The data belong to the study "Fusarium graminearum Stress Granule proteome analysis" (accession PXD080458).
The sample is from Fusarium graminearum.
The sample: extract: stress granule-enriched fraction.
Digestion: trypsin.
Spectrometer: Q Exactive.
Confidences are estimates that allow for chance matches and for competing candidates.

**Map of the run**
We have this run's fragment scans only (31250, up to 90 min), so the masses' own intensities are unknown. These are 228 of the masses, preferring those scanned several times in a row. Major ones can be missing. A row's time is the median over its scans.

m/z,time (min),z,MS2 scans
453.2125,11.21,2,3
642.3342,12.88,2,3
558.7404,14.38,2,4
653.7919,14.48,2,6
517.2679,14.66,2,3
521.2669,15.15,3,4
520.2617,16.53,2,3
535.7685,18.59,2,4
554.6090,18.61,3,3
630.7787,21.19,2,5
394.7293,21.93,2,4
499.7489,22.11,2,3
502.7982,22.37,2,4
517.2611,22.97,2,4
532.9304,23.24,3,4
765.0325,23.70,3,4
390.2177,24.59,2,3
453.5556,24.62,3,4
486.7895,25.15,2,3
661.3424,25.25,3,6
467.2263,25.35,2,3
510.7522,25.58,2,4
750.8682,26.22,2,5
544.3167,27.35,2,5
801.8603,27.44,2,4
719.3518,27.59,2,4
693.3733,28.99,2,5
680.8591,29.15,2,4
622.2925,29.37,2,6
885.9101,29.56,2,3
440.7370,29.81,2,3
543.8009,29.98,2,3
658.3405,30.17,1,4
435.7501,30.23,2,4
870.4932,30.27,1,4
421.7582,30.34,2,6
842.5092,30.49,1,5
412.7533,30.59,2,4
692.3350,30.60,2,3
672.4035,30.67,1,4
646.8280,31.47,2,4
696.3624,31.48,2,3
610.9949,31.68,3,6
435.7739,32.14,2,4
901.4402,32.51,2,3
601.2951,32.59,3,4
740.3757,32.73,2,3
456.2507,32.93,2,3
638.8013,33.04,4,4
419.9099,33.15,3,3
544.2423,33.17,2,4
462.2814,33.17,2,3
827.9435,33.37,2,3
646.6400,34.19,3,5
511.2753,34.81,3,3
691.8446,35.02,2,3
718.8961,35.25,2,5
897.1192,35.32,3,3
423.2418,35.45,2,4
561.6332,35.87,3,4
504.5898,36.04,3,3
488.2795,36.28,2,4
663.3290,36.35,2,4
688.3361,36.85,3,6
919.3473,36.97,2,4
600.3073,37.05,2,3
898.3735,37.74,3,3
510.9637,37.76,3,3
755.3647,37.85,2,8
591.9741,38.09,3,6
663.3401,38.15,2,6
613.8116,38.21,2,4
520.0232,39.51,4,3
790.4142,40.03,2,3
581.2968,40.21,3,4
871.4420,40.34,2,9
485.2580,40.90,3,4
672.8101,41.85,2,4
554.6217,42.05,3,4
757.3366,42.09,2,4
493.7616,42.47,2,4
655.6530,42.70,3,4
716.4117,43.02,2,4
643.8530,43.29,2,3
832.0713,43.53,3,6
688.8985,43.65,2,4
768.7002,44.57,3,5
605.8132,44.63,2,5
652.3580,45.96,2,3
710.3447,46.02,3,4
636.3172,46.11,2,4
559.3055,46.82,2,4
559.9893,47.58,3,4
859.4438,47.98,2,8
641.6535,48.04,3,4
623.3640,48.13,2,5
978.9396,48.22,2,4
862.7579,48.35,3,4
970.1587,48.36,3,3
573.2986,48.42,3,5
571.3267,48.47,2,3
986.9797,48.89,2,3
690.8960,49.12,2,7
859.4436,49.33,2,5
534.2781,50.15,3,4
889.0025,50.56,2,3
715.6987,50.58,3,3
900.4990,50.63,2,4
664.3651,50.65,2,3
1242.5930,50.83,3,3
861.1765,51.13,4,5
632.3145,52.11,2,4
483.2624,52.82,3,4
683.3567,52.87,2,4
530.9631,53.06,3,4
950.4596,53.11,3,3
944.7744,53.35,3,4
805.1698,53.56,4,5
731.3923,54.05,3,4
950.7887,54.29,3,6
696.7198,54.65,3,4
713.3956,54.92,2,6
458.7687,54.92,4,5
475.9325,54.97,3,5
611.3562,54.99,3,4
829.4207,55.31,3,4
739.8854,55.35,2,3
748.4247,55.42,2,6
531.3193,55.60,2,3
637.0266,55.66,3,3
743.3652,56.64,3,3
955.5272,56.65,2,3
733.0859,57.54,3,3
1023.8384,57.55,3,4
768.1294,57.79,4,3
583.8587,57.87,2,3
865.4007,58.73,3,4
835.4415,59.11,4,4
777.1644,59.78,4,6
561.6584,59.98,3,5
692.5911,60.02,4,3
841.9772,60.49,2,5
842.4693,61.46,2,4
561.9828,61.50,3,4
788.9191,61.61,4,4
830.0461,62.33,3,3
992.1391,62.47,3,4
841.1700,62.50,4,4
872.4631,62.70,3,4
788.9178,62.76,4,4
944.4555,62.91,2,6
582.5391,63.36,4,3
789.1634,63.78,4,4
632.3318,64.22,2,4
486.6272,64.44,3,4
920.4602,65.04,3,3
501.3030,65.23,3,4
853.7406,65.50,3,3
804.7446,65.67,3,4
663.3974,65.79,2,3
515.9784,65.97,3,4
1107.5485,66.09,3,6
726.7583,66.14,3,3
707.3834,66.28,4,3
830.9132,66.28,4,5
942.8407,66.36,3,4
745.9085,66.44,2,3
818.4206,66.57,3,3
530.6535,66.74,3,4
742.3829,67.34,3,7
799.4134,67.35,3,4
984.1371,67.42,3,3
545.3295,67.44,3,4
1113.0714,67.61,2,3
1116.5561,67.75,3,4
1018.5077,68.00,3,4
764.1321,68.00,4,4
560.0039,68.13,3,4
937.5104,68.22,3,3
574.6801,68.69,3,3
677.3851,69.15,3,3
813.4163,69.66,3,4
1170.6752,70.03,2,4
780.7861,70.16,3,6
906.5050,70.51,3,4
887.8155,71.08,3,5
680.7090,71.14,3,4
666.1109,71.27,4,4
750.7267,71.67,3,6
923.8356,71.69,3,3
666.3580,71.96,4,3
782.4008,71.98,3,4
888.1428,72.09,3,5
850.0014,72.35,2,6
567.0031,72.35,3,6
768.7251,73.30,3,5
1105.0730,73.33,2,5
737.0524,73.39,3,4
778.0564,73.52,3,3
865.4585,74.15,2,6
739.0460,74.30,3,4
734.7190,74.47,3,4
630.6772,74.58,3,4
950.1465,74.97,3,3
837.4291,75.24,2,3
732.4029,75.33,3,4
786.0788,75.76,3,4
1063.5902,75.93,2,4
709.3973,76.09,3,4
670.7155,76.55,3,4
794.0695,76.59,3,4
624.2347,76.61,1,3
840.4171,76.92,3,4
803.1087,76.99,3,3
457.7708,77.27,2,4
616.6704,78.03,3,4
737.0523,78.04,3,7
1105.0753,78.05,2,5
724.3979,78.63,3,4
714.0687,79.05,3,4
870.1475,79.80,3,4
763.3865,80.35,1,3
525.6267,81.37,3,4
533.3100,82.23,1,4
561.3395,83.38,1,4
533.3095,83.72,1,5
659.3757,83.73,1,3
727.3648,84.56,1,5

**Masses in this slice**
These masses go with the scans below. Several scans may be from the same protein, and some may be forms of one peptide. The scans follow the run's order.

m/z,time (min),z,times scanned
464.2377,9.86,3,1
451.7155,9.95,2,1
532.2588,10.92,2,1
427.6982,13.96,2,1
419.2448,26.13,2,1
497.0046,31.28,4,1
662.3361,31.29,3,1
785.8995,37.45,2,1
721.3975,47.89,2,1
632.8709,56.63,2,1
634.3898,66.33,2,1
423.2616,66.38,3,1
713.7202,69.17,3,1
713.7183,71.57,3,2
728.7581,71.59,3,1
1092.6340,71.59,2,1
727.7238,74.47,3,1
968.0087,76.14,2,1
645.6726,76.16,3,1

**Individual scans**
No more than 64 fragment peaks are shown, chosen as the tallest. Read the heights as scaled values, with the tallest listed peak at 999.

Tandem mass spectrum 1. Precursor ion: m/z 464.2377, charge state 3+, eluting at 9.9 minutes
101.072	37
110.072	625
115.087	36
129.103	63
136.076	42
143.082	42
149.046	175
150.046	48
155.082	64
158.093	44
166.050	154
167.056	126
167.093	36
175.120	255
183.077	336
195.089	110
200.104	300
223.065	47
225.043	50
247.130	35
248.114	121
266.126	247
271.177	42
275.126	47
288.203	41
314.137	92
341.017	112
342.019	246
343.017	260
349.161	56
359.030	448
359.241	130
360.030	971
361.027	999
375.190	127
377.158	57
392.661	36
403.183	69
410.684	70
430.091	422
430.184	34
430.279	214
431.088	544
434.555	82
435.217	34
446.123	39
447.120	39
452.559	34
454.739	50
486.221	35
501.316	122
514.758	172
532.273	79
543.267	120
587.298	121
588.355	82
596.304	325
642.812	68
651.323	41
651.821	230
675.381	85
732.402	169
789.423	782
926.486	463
Best candidate: AQAGHHGGSSAAALR (99%)
Fragment matches: 175.120 [y1], 288.203 [y2], 359.241 [y3], 430.279 [y4], 501.316 [y5], 675.381 [y7], 732.402 [y8], 789.423 [y9], 926.486 [y10], 532.273 [y11^2], 596.304 [y13^2], 200.104 [b2], 158.093 [y1-NH3], 271.177 [y2-NH3], 454.739 [y10-H2O^2], 587.298 [y13-H2O^2], 651.323 [y14-H2O^2], 651.821 [y14-NH3^2], 183.077 [b2-NH3], 115.087 [internal AA-CO], 143.082 [internal AA], 167.093 [internal GH-CO], 195.089 [internal GH], 247.130 [internal HH-CO], 266.126 [internal AGH], 275.126 [internal HH], 403.183 [internal AGHH], 101.072 [Q immonium], 110.072 [H immonium]

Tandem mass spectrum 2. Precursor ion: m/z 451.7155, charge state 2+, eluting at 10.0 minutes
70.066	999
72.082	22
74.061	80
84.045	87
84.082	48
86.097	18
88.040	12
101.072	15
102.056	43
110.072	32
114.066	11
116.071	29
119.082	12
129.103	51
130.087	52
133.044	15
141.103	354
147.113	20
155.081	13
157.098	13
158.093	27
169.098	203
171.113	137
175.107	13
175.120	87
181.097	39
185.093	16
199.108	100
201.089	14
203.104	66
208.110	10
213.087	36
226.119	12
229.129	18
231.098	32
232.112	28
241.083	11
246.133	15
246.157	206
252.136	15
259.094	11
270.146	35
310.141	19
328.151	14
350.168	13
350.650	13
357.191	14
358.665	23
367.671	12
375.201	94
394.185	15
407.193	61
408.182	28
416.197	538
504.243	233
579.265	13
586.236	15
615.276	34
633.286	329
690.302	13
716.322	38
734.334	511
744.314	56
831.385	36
Best candidate: APTEEEAR (99%)
Fragment matches: 175.120 [y1], 246.157 [y2], 375.201 [y3], 504.243 [y4], 633.286 [y5], 734.334 [y6], 367.671 [y6^2], 831.385 [y7], 416.197 [y7^2], 169.098 [b2], 270.146 [b3], 158.093 [y1-NH3], 229.129 [y2-NH3], 357.191 [y3-H2O], 615.276 [y5-H2O], 716.322 [y6-H2O], 358.665 [y6-H2O^2], 407.193 [y7-H2O^2], 252.136 [b3-H2O], 141.103 [a2], 171.113 [internal PT-CO], 181.097 [internal PT-H2O], 199.108 [internal PT], 201.089 [internal EA], 203.104 [internal TE-CO], 213.087 [internal TE-H2O], 231.098 [internal TE], 241.083 [internal EE-H2O], 259.094 [internal EE], 310.141 [internal PTE-H2O], 328.151 [internal PTE], 586.236 [internal PTEEE], 70.066 [P immonium], 74.061 [T immonium], 84.045 [E-H2O immonium], 102.056 [E immonium]

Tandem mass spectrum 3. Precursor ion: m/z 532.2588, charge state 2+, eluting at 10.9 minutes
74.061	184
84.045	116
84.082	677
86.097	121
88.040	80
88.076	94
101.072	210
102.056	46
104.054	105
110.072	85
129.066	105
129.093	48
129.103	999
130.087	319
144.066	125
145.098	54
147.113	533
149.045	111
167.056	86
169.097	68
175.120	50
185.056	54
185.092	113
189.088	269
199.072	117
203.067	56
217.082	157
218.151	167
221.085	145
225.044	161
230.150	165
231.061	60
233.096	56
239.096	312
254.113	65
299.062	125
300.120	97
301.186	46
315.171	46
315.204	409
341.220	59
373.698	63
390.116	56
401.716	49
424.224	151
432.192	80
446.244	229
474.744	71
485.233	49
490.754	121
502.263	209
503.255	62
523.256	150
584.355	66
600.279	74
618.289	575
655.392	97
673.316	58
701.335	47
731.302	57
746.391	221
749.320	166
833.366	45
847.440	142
Best candidate: DTTKGDMPAK (99%)
Fragment matches: 147.113 [y1], 218.151 [y2], 315.204 [y3], 446.244 [y4], 618.289 [y6], 746.391 [y7], 373.698 [y7^2], 847.440 [y8], 424.224 [y8^2], 474.744 [y9^2], 217.082 [b2], 503.255 [b5], 749.320 [b7], 129.103 [y1-H2O], 130.087 [y1-NH3], 600.279 [y6-H2O], 199.072 [b2-H2O], 300.120 [b3-H2O], 485.233 [b5-H2O], 731.302 [b7-H2O], 88.040 [a1], 189.088 [a2], 523.256 [parent-H2O^2], 169.097 [internal PA], 230.150 [internal TK], 432.192 [internal KGDM], 74.061 [T immonium], 84.082 [K-NH3 immonium], 104.054 [M immonium]

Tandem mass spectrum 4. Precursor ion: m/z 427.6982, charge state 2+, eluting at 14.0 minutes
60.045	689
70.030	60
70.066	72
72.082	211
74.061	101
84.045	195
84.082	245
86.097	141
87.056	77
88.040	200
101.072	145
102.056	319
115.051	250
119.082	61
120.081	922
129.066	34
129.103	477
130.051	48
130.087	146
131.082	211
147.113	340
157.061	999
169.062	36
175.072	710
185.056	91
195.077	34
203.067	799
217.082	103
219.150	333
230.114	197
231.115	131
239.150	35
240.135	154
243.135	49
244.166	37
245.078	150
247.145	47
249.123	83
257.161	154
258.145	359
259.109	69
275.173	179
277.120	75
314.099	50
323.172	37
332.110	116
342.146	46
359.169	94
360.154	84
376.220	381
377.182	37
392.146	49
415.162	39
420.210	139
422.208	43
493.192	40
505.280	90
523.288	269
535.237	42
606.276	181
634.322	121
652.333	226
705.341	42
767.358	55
Best candidate: SDEFTQK (99%)
Fragment matches: 147.113 [y1], 275.173 [y2], 376.220 [y3], 523.288 [y4], 652.333 [y5], 767.358 [y6], 203.067 [b2], 332.110 [b3], 129.103 [y1-H2O], 130.087 [y1-NH3], 257.161 [y2-H2O], 258.145 [y2-NH3], 505.280 [y4-H2O], 634.322 [y5-H2O], 185.056 [b2-H2O], 314.099 [b3-H2O], 60.045 [a1], 175.072 [a2], 217.082 [internal DE-CO], 230.114 [internal TQ], 231.115 [internal FT-H2O], 245.078 [internal DE], 249.123 [internal FT], 259.109 [internal EF-H2O], 277.120 [internal EF], 377.182 [internal FTQ], 392.146 [internal DEF], 493.192 [internal DEFT], 74.061 [T immonium], 84.045 [E-H2O immonium], 84.082 [K-NH3 immonium], 88.040 [D immonium], 101.072 [Q immonium], 102.056 [E immonium], 120.081 [F immonium]
Probable co-eluting peptide: FVADSGEK/2 at m/z 426.71, with 247.145 [b2], 420.210 [y4], 535.237 [y5], 606.276 [y6], 705.341 [y7]

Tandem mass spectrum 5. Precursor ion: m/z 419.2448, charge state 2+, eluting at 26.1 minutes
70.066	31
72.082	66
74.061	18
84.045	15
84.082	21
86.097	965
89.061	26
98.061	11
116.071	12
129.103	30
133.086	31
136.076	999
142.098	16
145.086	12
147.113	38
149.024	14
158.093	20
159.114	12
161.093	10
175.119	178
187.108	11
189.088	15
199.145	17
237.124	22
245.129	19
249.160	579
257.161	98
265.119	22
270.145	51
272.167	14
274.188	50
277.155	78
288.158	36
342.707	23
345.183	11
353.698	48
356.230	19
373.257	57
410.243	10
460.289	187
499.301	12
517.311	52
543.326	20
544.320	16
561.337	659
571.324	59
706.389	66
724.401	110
Best candidate: LYTSVVR (99%)
Fragment matches: 175.119 [y1], 274.188 [y2], 373.257 [y3], 460.289 [y4], 561.337 [y5], 724.401 [y6], 277.155 [b2], 158.093 [y1-NH3], 257.161 [y2-NH3], 356.230 [y3-NH3], 543.326 [y5-H2O], 272.167 [y5-H2O^2], 706.389 [y6-H2O], 353.698 [y6-H2O^2], 249.160 [a2], 410.243 [parent-H2O^2], 159.114 [internal SV-CO], 161.093 [internal TS-CO], 187.108 [internal SV], 189.088 [internal TS], 199.145 [internal VV], 237.124 [internal YT-CO], 265.119 [internal YT], 270.145 [internal TSV-H2O], 288.158 [internal TSV], 72.082 [V immonium], 74.061 [T immonium], 86.097 [L/I immonium], 136.076 [Y immonium]

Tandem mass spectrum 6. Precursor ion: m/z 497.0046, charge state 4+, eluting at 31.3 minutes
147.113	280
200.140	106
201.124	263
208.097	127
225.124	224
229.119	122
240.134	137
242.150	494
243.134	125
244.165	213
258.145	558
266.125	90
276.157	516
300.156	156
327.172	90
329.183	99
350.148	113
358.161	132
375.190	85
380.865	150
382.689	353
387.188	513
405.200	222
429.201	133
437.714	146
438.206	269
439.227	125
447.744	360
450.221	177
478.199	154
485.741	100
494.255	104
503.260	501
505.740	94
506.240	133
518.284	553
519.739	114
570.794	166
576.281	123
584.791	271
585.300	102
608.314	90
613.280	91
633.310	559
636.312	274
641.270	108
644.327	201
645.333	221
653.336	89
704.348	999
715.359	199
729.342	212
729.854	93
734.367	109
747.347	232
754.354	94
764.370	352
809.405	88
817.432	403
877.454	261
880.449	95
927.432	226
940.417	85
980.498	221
Best candidate: LQSAKPDHQYLADLEEK (99%)
Fragment matches: 147.113 [y1], 276.157 [y2], 405.200 [y3], 518.284 [y4], 633.310 [y5], 704.348 [y6], 817.432 [y7], 980.498 [y8], 242.150 [b2], 329.183 [b3], 877.454 [b8], 439.227 [b8^2], 503.260 [b9^2], 584.791 [b10^2], 734.367 [b13^2], 258.145 [y2-H2O], 387.188 [y3-H2O], 225.124 [b2-NH3], 494.255 [b9-H2O^2], 576.281 [b10-NH3^2], 200.140 [internal AK], 201.124 [internal DL-CO], 229.119 [internal DL], 243.134 [internal LE], 266.125 [internal HQ], 300.156 [internal LAD], 350.148 [internal PDH], 358.161 [internal DLE], 429.201 [internal ADLE], 641.270 [internal PDHQY], 754.354 [internal PDHQYL]

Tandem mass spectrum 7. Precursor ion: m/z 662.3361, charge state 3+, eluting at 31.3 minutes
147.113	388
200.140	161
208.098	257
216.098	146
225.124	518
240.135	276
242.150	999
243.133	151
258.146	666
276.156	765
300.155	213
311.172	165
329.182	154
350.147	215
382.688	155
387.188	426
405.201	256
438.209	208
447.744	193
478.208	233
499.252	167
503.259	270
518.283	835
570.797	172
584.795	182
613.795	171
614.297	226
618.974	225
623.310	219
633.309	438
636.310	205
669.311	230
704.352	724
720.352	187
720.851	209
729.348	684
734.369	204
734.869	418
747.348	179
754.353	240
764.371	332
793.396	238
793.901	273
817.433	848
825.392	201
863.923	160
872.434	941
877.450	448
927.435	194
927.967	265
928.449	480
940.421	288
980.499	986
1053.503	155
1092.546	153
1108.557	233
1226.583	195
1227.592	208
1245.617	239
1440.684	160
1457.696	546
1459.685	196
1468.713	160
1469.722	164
The same neutral mass as scan 6, in a different charge state and at about the same time. The peaks in common include that scan's y1, y2, y3, y4, y5, y6, y7 and y8.
Best candidate: LQSAKPDHQYLADLEEK (99%)
Fragment matches: 147.113 [y1], 276.156 [y2], 405.201 [y3], 518.283 [y4], 633.309 [y5], 704.352 [y6], 817.433 [y7], 980.499 [y8], 1108.557 [y9], 1245.617 [y10], 623.310 [y10^2], 1457.696 [y12], 729.348 [y12^2], 793.396 [y13^2], 872.434 [y15^2], 242.150 [b2], 329.182 [b3], 877.450 [b8], 503.259 [b9^2], 584.795 [b10^2], 734.369 [b13^2], 258.146 [y2-H2O], 387.188 [y3-H2O], 1227.592 [y10-H2O], 614.297 [y10-H2O^2], 1440.684 [y12-NH3], 720.352 [y12-H2O^2], 863.923 [y15-NH3^2], 225.124 [b2-NH3], 311.172 [b3-H2O], 200.140 [internal AK], 216.098 [internal QS], 243.133 [internal LE], 300.155 [internal LAD], 350.147 [internal PDH], 478.208 [internal PDHQ], 754.353 [internal PDHQYL], 720.851 [y12-H2O^2 iso1], 793.901 [y13^2 iso1]

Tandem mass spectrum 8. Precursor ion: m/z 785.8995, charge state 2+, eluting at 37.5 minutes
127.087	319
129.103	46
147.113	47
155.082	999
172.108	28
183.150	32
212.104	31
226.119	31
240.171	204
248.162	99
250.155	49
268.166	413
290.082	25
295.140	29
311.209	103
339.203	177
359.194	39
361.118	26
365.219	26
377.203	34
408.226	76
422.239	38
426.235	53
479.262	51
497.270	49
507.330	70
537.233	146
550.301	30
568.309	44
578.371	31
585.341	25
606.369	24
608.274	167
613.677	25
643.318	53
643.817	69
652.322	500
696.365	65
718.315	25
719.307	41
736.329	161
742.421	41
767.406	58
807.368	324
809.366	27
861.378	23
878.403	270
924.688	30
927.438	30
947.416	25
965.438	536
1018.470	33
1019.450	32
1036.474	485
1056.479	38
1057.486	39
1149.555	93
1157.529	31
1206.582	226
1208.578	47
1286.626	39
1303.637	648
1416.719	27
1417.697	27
Best candidate: GPIPGLASAAQAC[+57.0215]ETK (99%)
Fragment matches: 147.113 [y1], 248.162 [y2], 377.203 [y3], 537.233 [y4], 608.274 [y5], 736.329 [y6], 807.368 [y7], 878.403 [y8], 965.438 [y9], 1036.474 [y10], 1149.555 [y11], 1206.582 [y12], 1303.637 [y13], 652.322 [y13^2], 1416.719 [y14], 155.082 [b2], 268.166 [b3], 365.219 [b4], 422.239 [b5], 606.369 [b7], 129.103 [y1-H2O], 359.194 [y3-H2O], 718.315 [y6-H2O], 719.307 [y6-NH3], 861.378 [y8-NH3], 947.416 [y9-H2O], 1018.470 [y10-H2O], 1019.450 [y10-NH3], 643.318 [y13-H2O^2], 250.155 [b3-H2O], 127.087 [a2], 240.171 [a3], 578.371 [a7], 290.082 [internal C[+57.0215]E], 339.203 [internal PGLA], 361.118 [internal AC[+57.0215]E], 426.235 [internal PGLAS], 497.270 [internal PGLASA], 643.817 [y13-H2O^2 iso1]

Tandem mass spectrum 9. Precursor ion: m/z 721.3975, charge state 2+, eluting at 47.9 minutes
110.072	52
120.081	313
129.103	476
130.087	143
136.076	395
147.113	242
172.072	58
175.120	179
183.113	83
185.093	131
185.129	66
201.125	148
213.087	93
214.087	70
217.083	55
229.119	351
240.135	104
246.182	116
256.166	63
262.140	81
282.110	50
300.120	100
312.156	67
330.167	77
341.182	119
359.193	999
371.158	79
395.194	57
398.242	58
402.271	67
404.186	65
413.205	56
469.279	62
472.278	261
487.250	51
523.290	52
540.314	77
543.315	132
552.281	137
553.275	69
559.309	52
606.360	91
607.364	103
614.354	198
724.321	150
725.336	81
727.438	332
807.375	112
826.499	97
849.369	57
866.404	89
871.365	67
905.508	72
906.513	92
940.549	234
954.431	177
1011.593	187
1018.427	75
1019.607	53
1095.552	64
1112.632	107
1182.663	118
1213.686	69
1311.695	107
Best candidate: LDTTANVLAALPDK (99%)
Fragment matches: 147.113 [y1], 262.140 [y2], 359.193 [y3], 472.278 [y4], 543.315 [y5], 614.354 [y6], 727.438 [y7], 826.499 [y8], 940.549 [y9], 1011.593 [y10], 1112.632 [y11], 1213.686 [y12], 229.119 [b2], 330.167 [b3], 129.103 [y1-H2O], 130.087 [y1-NH3], 341.182 [y3-H2O], 1311.695 [y13-NH3], 312.156 [b3-H2O], 413.205 [b4-H2O], 201.125 [a2], 185.093 [internal PD-CO], 185.129 [internal LA], 213.087 [internal PD], 217.083 [internal DT], 256.166 [internal LAA], 398.242 [internal ANVL]

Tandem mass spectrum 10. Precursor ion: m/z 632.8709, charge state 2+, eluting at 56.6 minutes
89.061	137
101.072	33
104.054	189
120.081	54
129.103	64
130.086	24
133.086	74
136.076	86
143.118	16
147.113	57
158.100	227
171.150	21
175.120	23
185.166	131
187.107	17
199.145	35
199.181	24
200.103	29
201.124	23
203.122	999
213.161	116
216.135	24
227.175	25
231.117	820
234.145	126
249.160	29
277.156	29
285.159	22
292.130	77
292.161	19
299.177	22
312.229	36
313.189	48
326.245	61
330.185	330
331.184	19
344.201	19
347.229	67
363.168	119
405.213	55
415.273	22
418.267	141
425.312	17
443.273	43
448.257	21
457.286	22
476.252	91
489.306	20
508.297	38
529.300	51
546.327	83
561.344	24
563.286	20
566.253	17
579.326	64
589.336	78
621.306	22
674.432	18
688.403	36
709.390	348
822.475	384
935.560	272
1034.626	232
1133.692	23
Best candidate: MVVLLYQALSK (99%)
Fragment matches: 147.113 [y1], 234.145 [y2], 347.229 [y3], 418.267 [y4], 546.327 [y5], 709.390 [y6], 822.475 [y7], 935.560 [y8], 1034.626 [y9], 1133.692 [y10], 231.117 [b2], 330.185 [b3], 443.273 [b4], 129.103 [y1-H2O], 130.086 [y1-NH3], 216.135 [y2-H2O], 529.300 [y5-NH3], 203.122 [a2], 415.273 [a4], 171.150 [internal VV-CO], 185.166 [internal VL-CO], 199.145 [internal VV], 199.181 [internal LL-CO], 200.103 [internal QA], 201.124 [internal LS], 213.161 [internal VL], 227.175 [internal LL], 249.160 [internal LY-CO], 277.156 [internal LY], 292.130 [internal YQ], 312.229 [internal VVL], 313.189 [internal QAL], 326.245 [internal VLL], 363.168 [internal YQA], 405.213 [internal LYQ], 425.312 [internal VVLL], 476.252 [internal LYQA], 489.306 [internal VLLY], 101.072 [Q immonium], 104.054 [M immonium], 136.076 [Y immonium]

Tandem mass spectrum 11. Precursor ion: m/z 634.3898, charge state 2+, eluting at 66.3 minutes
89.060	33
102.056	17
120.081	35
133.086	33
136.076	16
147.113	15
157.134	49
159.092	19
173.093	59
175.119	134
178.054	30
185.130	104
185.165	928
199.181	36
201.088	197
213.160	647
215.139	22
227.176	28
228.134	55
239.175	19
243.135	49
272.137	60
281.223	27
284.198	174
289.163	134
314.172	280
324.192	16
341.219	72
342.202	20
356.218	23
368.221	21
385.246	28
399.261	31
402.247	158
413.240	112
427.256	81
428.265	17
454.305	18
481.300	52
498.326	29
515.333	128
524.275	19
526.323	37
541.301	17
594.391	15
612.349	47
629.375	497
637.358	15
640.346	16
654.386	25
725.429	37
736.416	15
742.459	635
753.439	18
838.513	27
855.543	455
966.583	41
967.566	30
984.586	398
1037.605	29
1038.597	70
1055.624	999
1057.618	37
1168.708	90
Best candidate: VLAELLNLLNR (99%)
Fragment matches: 175.119 [y1], 289.163 [y2], 402.247 [y3], 515.333 [y4], 629.375 [y5], 742.459 [y6], 855.543 [y7], 984.586 [y8], 1055.624 [y9], 1168.708 [y10], 213.160 [b2], 284.198 [b3], 413.240 [b4], 526.323 [b5], 272.137 [y2-NH3], 612.349 [y5-NH3], 725.429 [y6-NH3], 838.513 [y7-NH3], 966.583 [y8-H2O], 967.566 [y8-NH3], 1037.605 [y9-H2O], 1038.597 [y9-NH3], 185.165 [a2], 385.246 [a4], 157.134 [internal LA-CO], 173.093 [internal AE-CO], 185.130 [internal LA], 199.181 [internal LL-CO], 201.088 [internal AE], 215.139 [internal EL-CO], 227.176 [internal LL], 228.134 [internal LN], 243.135 [internal EL], 314.172 [internal LAE], 341.219 [internal LLN], 356.218 [internal ELL], 427.256 [internal LAEL], 454.305 [internal LLNL], 102.056 [E immonium]

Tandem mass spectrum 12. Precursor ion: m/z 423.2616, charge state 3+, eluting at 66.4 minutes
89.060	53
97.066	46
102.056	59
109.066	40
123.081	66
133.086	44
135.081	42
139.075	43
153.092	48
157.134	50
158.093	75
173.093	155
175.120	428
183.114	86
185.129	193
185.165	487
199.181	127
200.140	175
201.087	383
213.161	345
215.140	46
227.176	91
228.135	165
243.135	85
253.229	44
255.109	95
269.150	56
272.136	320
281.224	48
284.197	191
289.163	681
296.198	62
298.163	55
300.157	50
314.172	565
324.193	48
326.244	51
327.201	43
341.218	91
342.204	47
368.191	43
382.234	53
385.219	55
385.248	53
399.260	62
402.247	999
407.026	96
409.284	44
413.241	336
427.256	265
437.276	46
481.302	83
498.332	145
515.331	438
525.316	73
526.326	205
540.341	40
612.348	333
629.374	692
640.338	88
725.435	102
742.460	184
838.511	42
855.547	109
The same neutral mass as scan 11, at another charge and at about the same time. The peaks in common include scan 11's b5, y1, y2, y3, y4, y5, y6 and y7.
Best candidate: VLAELLNLLNR (99%)
Fragment matches: 175.120 [y1], 289.163 [y2], 402.247 [y3], 515.331 [y4], 629.374 [y5], 742.460 [y6], 855.547 [y7], 213.161 [b2], 284.197 [b3], 413.241 [b4], 526.326 [b5], 158.093 [y1-NH3], 272.136 [y2-NH3], 385.219 [y3-NH3], 612.348 [y5-NH3], 725.435 [y6-NH3], 838.511 [y7-NH3], 185.165 [a2], 385.248 [a4], 498.332 [a5], 157.134 [internal LA-CO], 173.093 [internal AE-CO], 185.129 [internal LA], 199.181 [internal LL-CO], 200.140 [internal LN-CO], 201.087 [internal AE], 215.140 [internal EL-CO], 227.176 [internal LL], 228.135 [internal LN], 243.135 [internal EL], 314.172 [internal LAE], 341.218 [internal LLN], 427.256 [internal LAEL], 102.056 [E immonium]

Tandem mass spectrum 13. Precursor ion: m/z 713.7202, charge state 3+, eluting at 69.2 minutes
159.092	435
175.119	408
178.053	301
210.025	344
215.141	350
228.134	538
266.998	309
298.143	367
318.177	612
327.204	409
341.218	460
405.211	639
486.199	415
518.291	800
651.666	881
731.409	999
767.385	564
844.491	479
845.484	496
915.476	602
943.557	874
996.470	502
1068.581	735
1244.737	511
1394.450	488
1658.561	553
Best candidate: DANNADAIANLLVLNVISGNK (90%)
Fragment matches: 318.177 [y3], 405.211 [y4], 518.291 [y5], 731.409 [y7], 844.491 [y8], 943.557 [y9], 486.199 [b5], 327.204 [internal VLN], 341.218 [internal NLL]

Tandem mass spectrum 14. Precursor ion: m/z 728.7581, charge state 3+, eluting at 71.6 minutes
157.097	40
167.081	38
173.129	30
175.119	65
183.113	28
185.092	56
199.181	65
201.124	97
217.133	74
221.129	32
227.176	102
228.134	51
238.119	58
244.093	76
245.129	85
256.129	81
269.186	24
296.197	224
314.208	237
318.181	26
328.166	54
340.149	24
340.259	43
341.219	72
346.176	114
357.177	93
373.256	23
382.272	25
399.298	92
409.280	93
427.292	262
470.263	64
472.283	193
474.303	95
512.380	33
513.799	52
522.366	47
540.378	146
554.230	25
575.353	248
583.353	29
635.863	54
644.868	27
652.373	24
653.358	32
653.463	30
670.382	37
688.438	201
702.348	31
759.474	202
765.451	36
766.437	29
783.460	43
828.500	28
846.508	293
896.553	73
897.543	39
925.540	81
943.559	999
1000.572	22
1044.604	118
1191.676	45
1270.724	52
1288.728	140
Best candidate: ISLLIINEPFTPSALTTVVR (99%)
Fragment matches: 175.119 [y1], 373.256 [y3], 474.303 [y4], 575.353 [y5], 688.438 [y6], 759.474 [y7], 846.508 [y8], 943.559 [y9], 472.283 [y9^2], 1044.604 [y10], 1191.676 [y11], 1288.728 [y12], 644.868 [y12^2], 201.124 [b2], 314.208 [b3], 427.292 [b4], 540.378 [b5], 653.463 [b6], 896.553 [b8], 828.500 [y8-H2O], 925.540 [y9-H2O], 513.799 [y10-H2O^2], 1270.724 [y12-H2O], 635.863 [y12-H2O^2], 183.113 [b2-H2O], 296.197 [b3-H2O], 409.280 [b4-H2O], 522.366 [b5-H2O], 173.129 [a2], 399.298 [a4], 512.380 [a5], 157.097 [internal PS-CO], 167.081 [internal PS-H2O], 185.092 [internal PS], 199.181 [internal LL-CO], 217.133 [internal PF-CO], 227.176 [internal LL], 228.134 [internal IN], 238.119 [internal PSA-H2O], 244.093 [internal NE], 245.129 [internal PF], 256.129 [internal PSA], 328.166 [internal PFT-H2O], 340.259 [internal LLI], 341.219 [internal IIN], 346.176 [internal PFT], 357.177 [internal INE], 470.263 [internal IINE]

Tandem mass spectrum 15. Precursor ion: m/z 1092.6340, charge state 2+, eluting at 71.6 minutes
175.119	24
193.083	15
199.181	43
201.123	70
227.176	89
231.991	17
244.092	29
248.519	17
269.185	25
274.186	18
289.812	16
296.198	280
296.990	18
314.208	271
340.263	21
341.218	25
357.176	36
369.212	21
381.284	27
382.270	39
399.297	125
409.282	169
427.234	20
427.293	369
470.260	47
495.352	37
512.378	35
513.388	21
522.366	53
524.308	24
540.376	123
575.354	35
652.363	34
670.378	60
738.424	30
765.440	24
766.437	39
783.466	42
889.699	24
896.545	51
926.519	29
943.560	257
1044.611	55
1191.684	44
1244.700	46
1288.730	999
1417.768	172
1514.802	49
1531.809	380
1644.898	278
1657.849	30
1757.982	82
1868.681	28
The same neutral mass as scan 14, at another charge and at about the same time. Shared peaks include that scan's b5, b8, y1, y5, y9, y10, y11 and y12.
Best candidate: ISLLIINEPFTPSALTTVVR (99%)
Fragment matches: 175.119 [y1], 274.186 [y2], 575.354 [y5], 943.560 [y9], 1044.611 [y10], 1191.684 [y11], 1288.730 [y12], 1417.768 [y13], 1531.809 [y14], 1644.898 [y15], 1757.982 [y16], 201.123 [b2], 314.208 [b3], 427.293 [b4], 540.376 [b5], 896.545 [b8], 1514.802 [y14-NH3], 296.198 [b3-H2O], 409.282 [b4-H2O], 522.366 [b5-H2O], 399.297 [a4], 512.378 [a5], 199.181 [internal LL-CO], 227.176 [internal LL], 244.092 [internal NE], 341.218 [internal IIN], 357.176 [internal INE], 369.212 [internal PSAL], 470.260 [internal IINE]

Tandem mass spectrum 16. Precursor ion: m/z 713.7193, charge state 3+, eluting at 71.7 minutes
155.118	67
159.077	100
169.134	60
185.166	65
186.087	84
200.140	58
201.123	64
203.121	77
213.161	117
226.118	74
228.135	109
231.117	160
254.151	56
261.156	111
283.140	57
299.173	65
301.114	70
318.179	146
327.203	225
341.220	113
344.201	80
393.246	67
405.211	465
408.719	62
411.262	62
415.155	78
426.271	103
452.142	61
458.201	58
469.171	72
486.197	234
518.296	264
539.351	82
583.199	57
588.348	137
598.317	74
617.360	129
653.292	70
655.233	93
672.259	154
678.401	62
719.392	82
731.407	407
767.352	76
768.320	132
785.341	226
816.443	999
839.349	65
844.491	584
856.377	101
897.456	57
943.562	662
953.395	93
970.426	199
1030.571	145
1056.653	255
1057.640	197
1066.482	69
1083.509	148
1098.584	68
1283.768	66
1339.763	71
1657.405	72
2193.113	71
The same precursor as scan 13, but 2 min later. Shared peaks include scan 13's b5, y3, y4, y5, y7, y8 and y9.
Best candidate: DANNADAIANLLVLNVISGNK (99%)
Fragment matches: 261.156 [y2], 318.179 [y3], 405.211 [y4], 518.296 [y5], 617.360 [y6], 731.407 [y7], 844.491 [y8], 943.562 [y9], 1056.653 [y10], 1283.768 [y12], 301.114 [b3], 415.155 [b4], 486.197 [b5], 672.259 [b7], 785.341 [b8], 856.377 [b9], 970.426 [b10], 1083.509 [b11], 469.171 [b5-NH3], 655.233 [b7-NH3], 768.320 [b8-NH3], 839.349 [b9-NH3], 953.395 [b10-NH3], 1066.482 [b11-NH3], 159.077 [a2], 458.201 [a5], 185.166 [internal LV-CO], 186.087 [internal AN], 200.140 [internal NL-CO], 201.123 [internal IS], 213.161 [internal LV], 228.135 [internal NL], 299.173 [internal IAN], 327.203 [internal VLN], 341.220 [internal NLL], 426.271 [internal VLNV]

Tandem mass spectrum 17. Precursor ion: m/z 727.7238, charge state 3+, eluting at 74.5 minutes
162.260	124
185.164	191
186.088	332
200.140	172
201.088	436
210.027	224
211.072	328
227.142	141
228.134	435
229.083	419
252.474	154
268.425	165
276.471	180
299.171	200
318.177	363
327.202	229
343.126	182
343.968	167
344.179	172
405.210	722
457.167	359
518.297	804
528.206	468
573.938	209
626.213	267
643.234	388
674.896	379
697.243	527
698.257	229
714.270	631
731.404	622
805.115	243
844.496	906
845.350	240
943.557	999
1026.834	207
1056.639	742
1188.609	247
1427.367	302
Against scan 13, the neutral mass is about 42.01 Da heavier. The peaks in common include that scan's y3, y4, y5, y7, y8 and y9. Moved by the same mass: that scan's b5 to 528.206.
Best candidate: [+42.0106]-DANNADAIANLLVLNVISGNK (90%)
Fragment matches: 318.177 [y3], 405.210 [y4], 518.297 [y5], 731.404 [y7], 844.496 [y8], 943.557 [y9], 1056.639 [y10], 229.083 [b2], 343.126 [b3], 457.167 [b4], 528.206 [b5], 643.234 [b6], 714.270 [b7], 211.072 [b2-H2O], 626.213 [b6-NH3], 697.243 [b7-NH3], 201.088 [a2], 186.088 [internal AN], 200.140 [internal NL-CO], 228.134 [internal NL], 299.171 [internal IAN], 327.202 [internal VLN]

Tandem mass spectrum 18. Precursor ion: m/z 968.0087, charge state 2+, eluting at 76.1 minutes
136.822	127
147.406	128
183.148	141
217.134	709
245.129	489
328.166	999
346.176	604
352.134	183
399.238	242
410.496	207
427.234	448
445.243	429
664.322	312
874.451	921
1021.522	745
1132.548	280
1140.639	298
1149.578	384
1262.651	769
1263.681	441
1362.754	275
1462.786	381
Best candidate: EVPFTVIQFPLWEAMK (90%)
Fragment matches: 664.322 [y5], 874.451 [y7], 1021.522 [y8], 1149.578 [y9], 1262.651 [y10], 1462.786 [y12], 1132.548 [y9-NH3], 328.166 [internal PFT-H2O], 346.176 [internal PFT], 445.243 [internal VPFT]

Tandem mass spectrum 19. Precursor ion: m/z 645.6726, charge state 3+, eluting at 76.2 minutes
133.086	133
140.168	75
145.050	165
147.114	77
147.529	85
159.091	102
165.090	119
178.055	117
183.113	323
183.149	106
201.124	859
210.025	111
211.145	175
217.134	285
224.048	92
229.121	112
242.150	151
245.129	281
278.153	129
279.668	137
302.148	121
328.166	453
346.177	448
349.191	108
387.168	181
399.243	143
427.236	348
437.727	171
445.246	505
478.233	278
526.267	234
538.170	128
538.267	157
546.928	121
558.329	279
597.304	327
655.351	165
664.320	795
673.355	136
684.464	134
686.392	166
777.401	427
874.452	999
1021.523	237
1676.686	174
Same neutral mass as scan 18, in a different charge state and at about the same time. Shared peaks include that scan's y5, y7 and y8.
Best candidate: EVPFTVIQFPLWEAMK (99%)
Fragment matches: 147.114 [y1], 278.153 [y2], 349.191 [y3], 478.233 [y4], 664.320 [y5], 777.401 [y6], 874.452 [y7], 437.727 [y7^2], 1021.523 [y8], 229.121 [b2], 673.355 [b6], 655.351 [b6-H2O], 201.124 [a2], 183.149 [internal PL-CO], 211.145 [internal PL], 217.134 [internal PF-CO], 242.150 [internal IQ], 245.129 [internal PF], 328.166 [internal PFT-H2O], 346.177 [internal PFT], 387.168 [internal WEA], 445.246 [internal VPFT], 526.267 [internal PLWE], 558.329 [internal PFTVI], 597.304 [internal PLWEA], 686.392 [internal PFTVIQ], 159.091 [W immonium]

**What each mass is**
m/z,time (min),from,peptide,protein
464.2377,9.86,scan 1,AQAGHHGGSSAAALR,PET8 protein (A0A2H3GBW3)
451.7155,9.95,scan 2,APTEEEAR,"Chromosome 2, complete genome (I1RV64)"
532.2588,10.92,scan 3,DTTKGDMPAK,"Chromosome 2, complete genome (I1RV64)"
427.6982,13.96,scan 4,SDEFTQK,Coatomer subunit epsilon (A0A2H3FFK5)
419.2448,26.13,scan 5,LYTSVVR,"Chromosome 2, complete genome (I1RV64)"
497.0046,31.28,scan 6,LQSAKPDHQYLADLEEK,Coatomer subunit epsilon (A0A2H3FFK5)
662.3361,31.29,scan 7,LQSAKPDHQYLADLEEK,Coatomer subunit epsilon (A0A2H3FFK5)
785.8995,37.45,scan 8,GPIPGLASAAQAC[+57.0215]ETK,"Chromosome 2, complete genome (I1RV64)"
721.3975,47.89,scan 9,LDTTANVLAALPDK,"Chromosome 2, complete genome (I1RV64)"
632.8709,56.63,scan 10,MVVLLYQALSK,"Chromosome 2, complete genome (I1RV64)"
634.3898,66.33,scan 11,VLAELLNLLNR,"Chromosome 2, complete genome (I1RV64)"
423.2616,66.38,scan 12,VLAELLNLLNR,"Chromosome 2, complete genome (I1RV64)"
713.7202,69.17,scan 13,DANNADAIANLLVLNVISGNK,Coatomer subunit epsilon (A0A2H3FFK5)
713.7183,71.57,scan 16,DANNADAIANLLVLNVISGNK,Coatomer subunit epsilon (A0A2H3FFK5)
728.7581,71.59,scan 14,ISLLIINEPFTPSALTTVVR,"Chromosome 2, complete genome (I1RV64)"
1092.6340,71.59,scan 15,ISLLIINEPFTPSALTTVVR,"Chromosome 2, complete genome (I1RV64)"
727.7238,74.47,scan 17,[+42.0106]-DANNADAIANLLVLNVISGNK,Coatomer subunit epsilon (A0A2H3FFK5)
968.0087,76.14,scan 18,EVPFTVIQFPLWEAMK,PET8 protein (A0A2H3GBW3)
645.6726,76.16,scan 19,EVPFTVIQFPLWEAMK,PET8 protein (A0A2H3GBW3)

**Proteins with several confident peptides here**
- Scans 1, 18 and 19: 2 peptides of PET8 protein (FUG_LOCUS72841, A0A2H3GBW3, Gibberella zeae). These scans cover residues 122-136 and 165-180 of its 280 residues.
- Scans 2, 3, 5, 8, 9, 10, 11, 12, 14 and 15: 8 peptides of Chromosome 2, complete genome (FG08127.1, I1RV64, Gibberella zeae). These scans cover residues 2-9, 70-89, 94-116, 126-136, 262-272 and 281-304 of its 363 residues.
- Scans 4, 6, 7, 13, 16 and 17: 3 peptides of Coatomer subunit epsilon (FUG_LOCUS35120, A0A2H3FFK5, Gibberella zeae). These scans cover residues 233-277 of its 294 residues.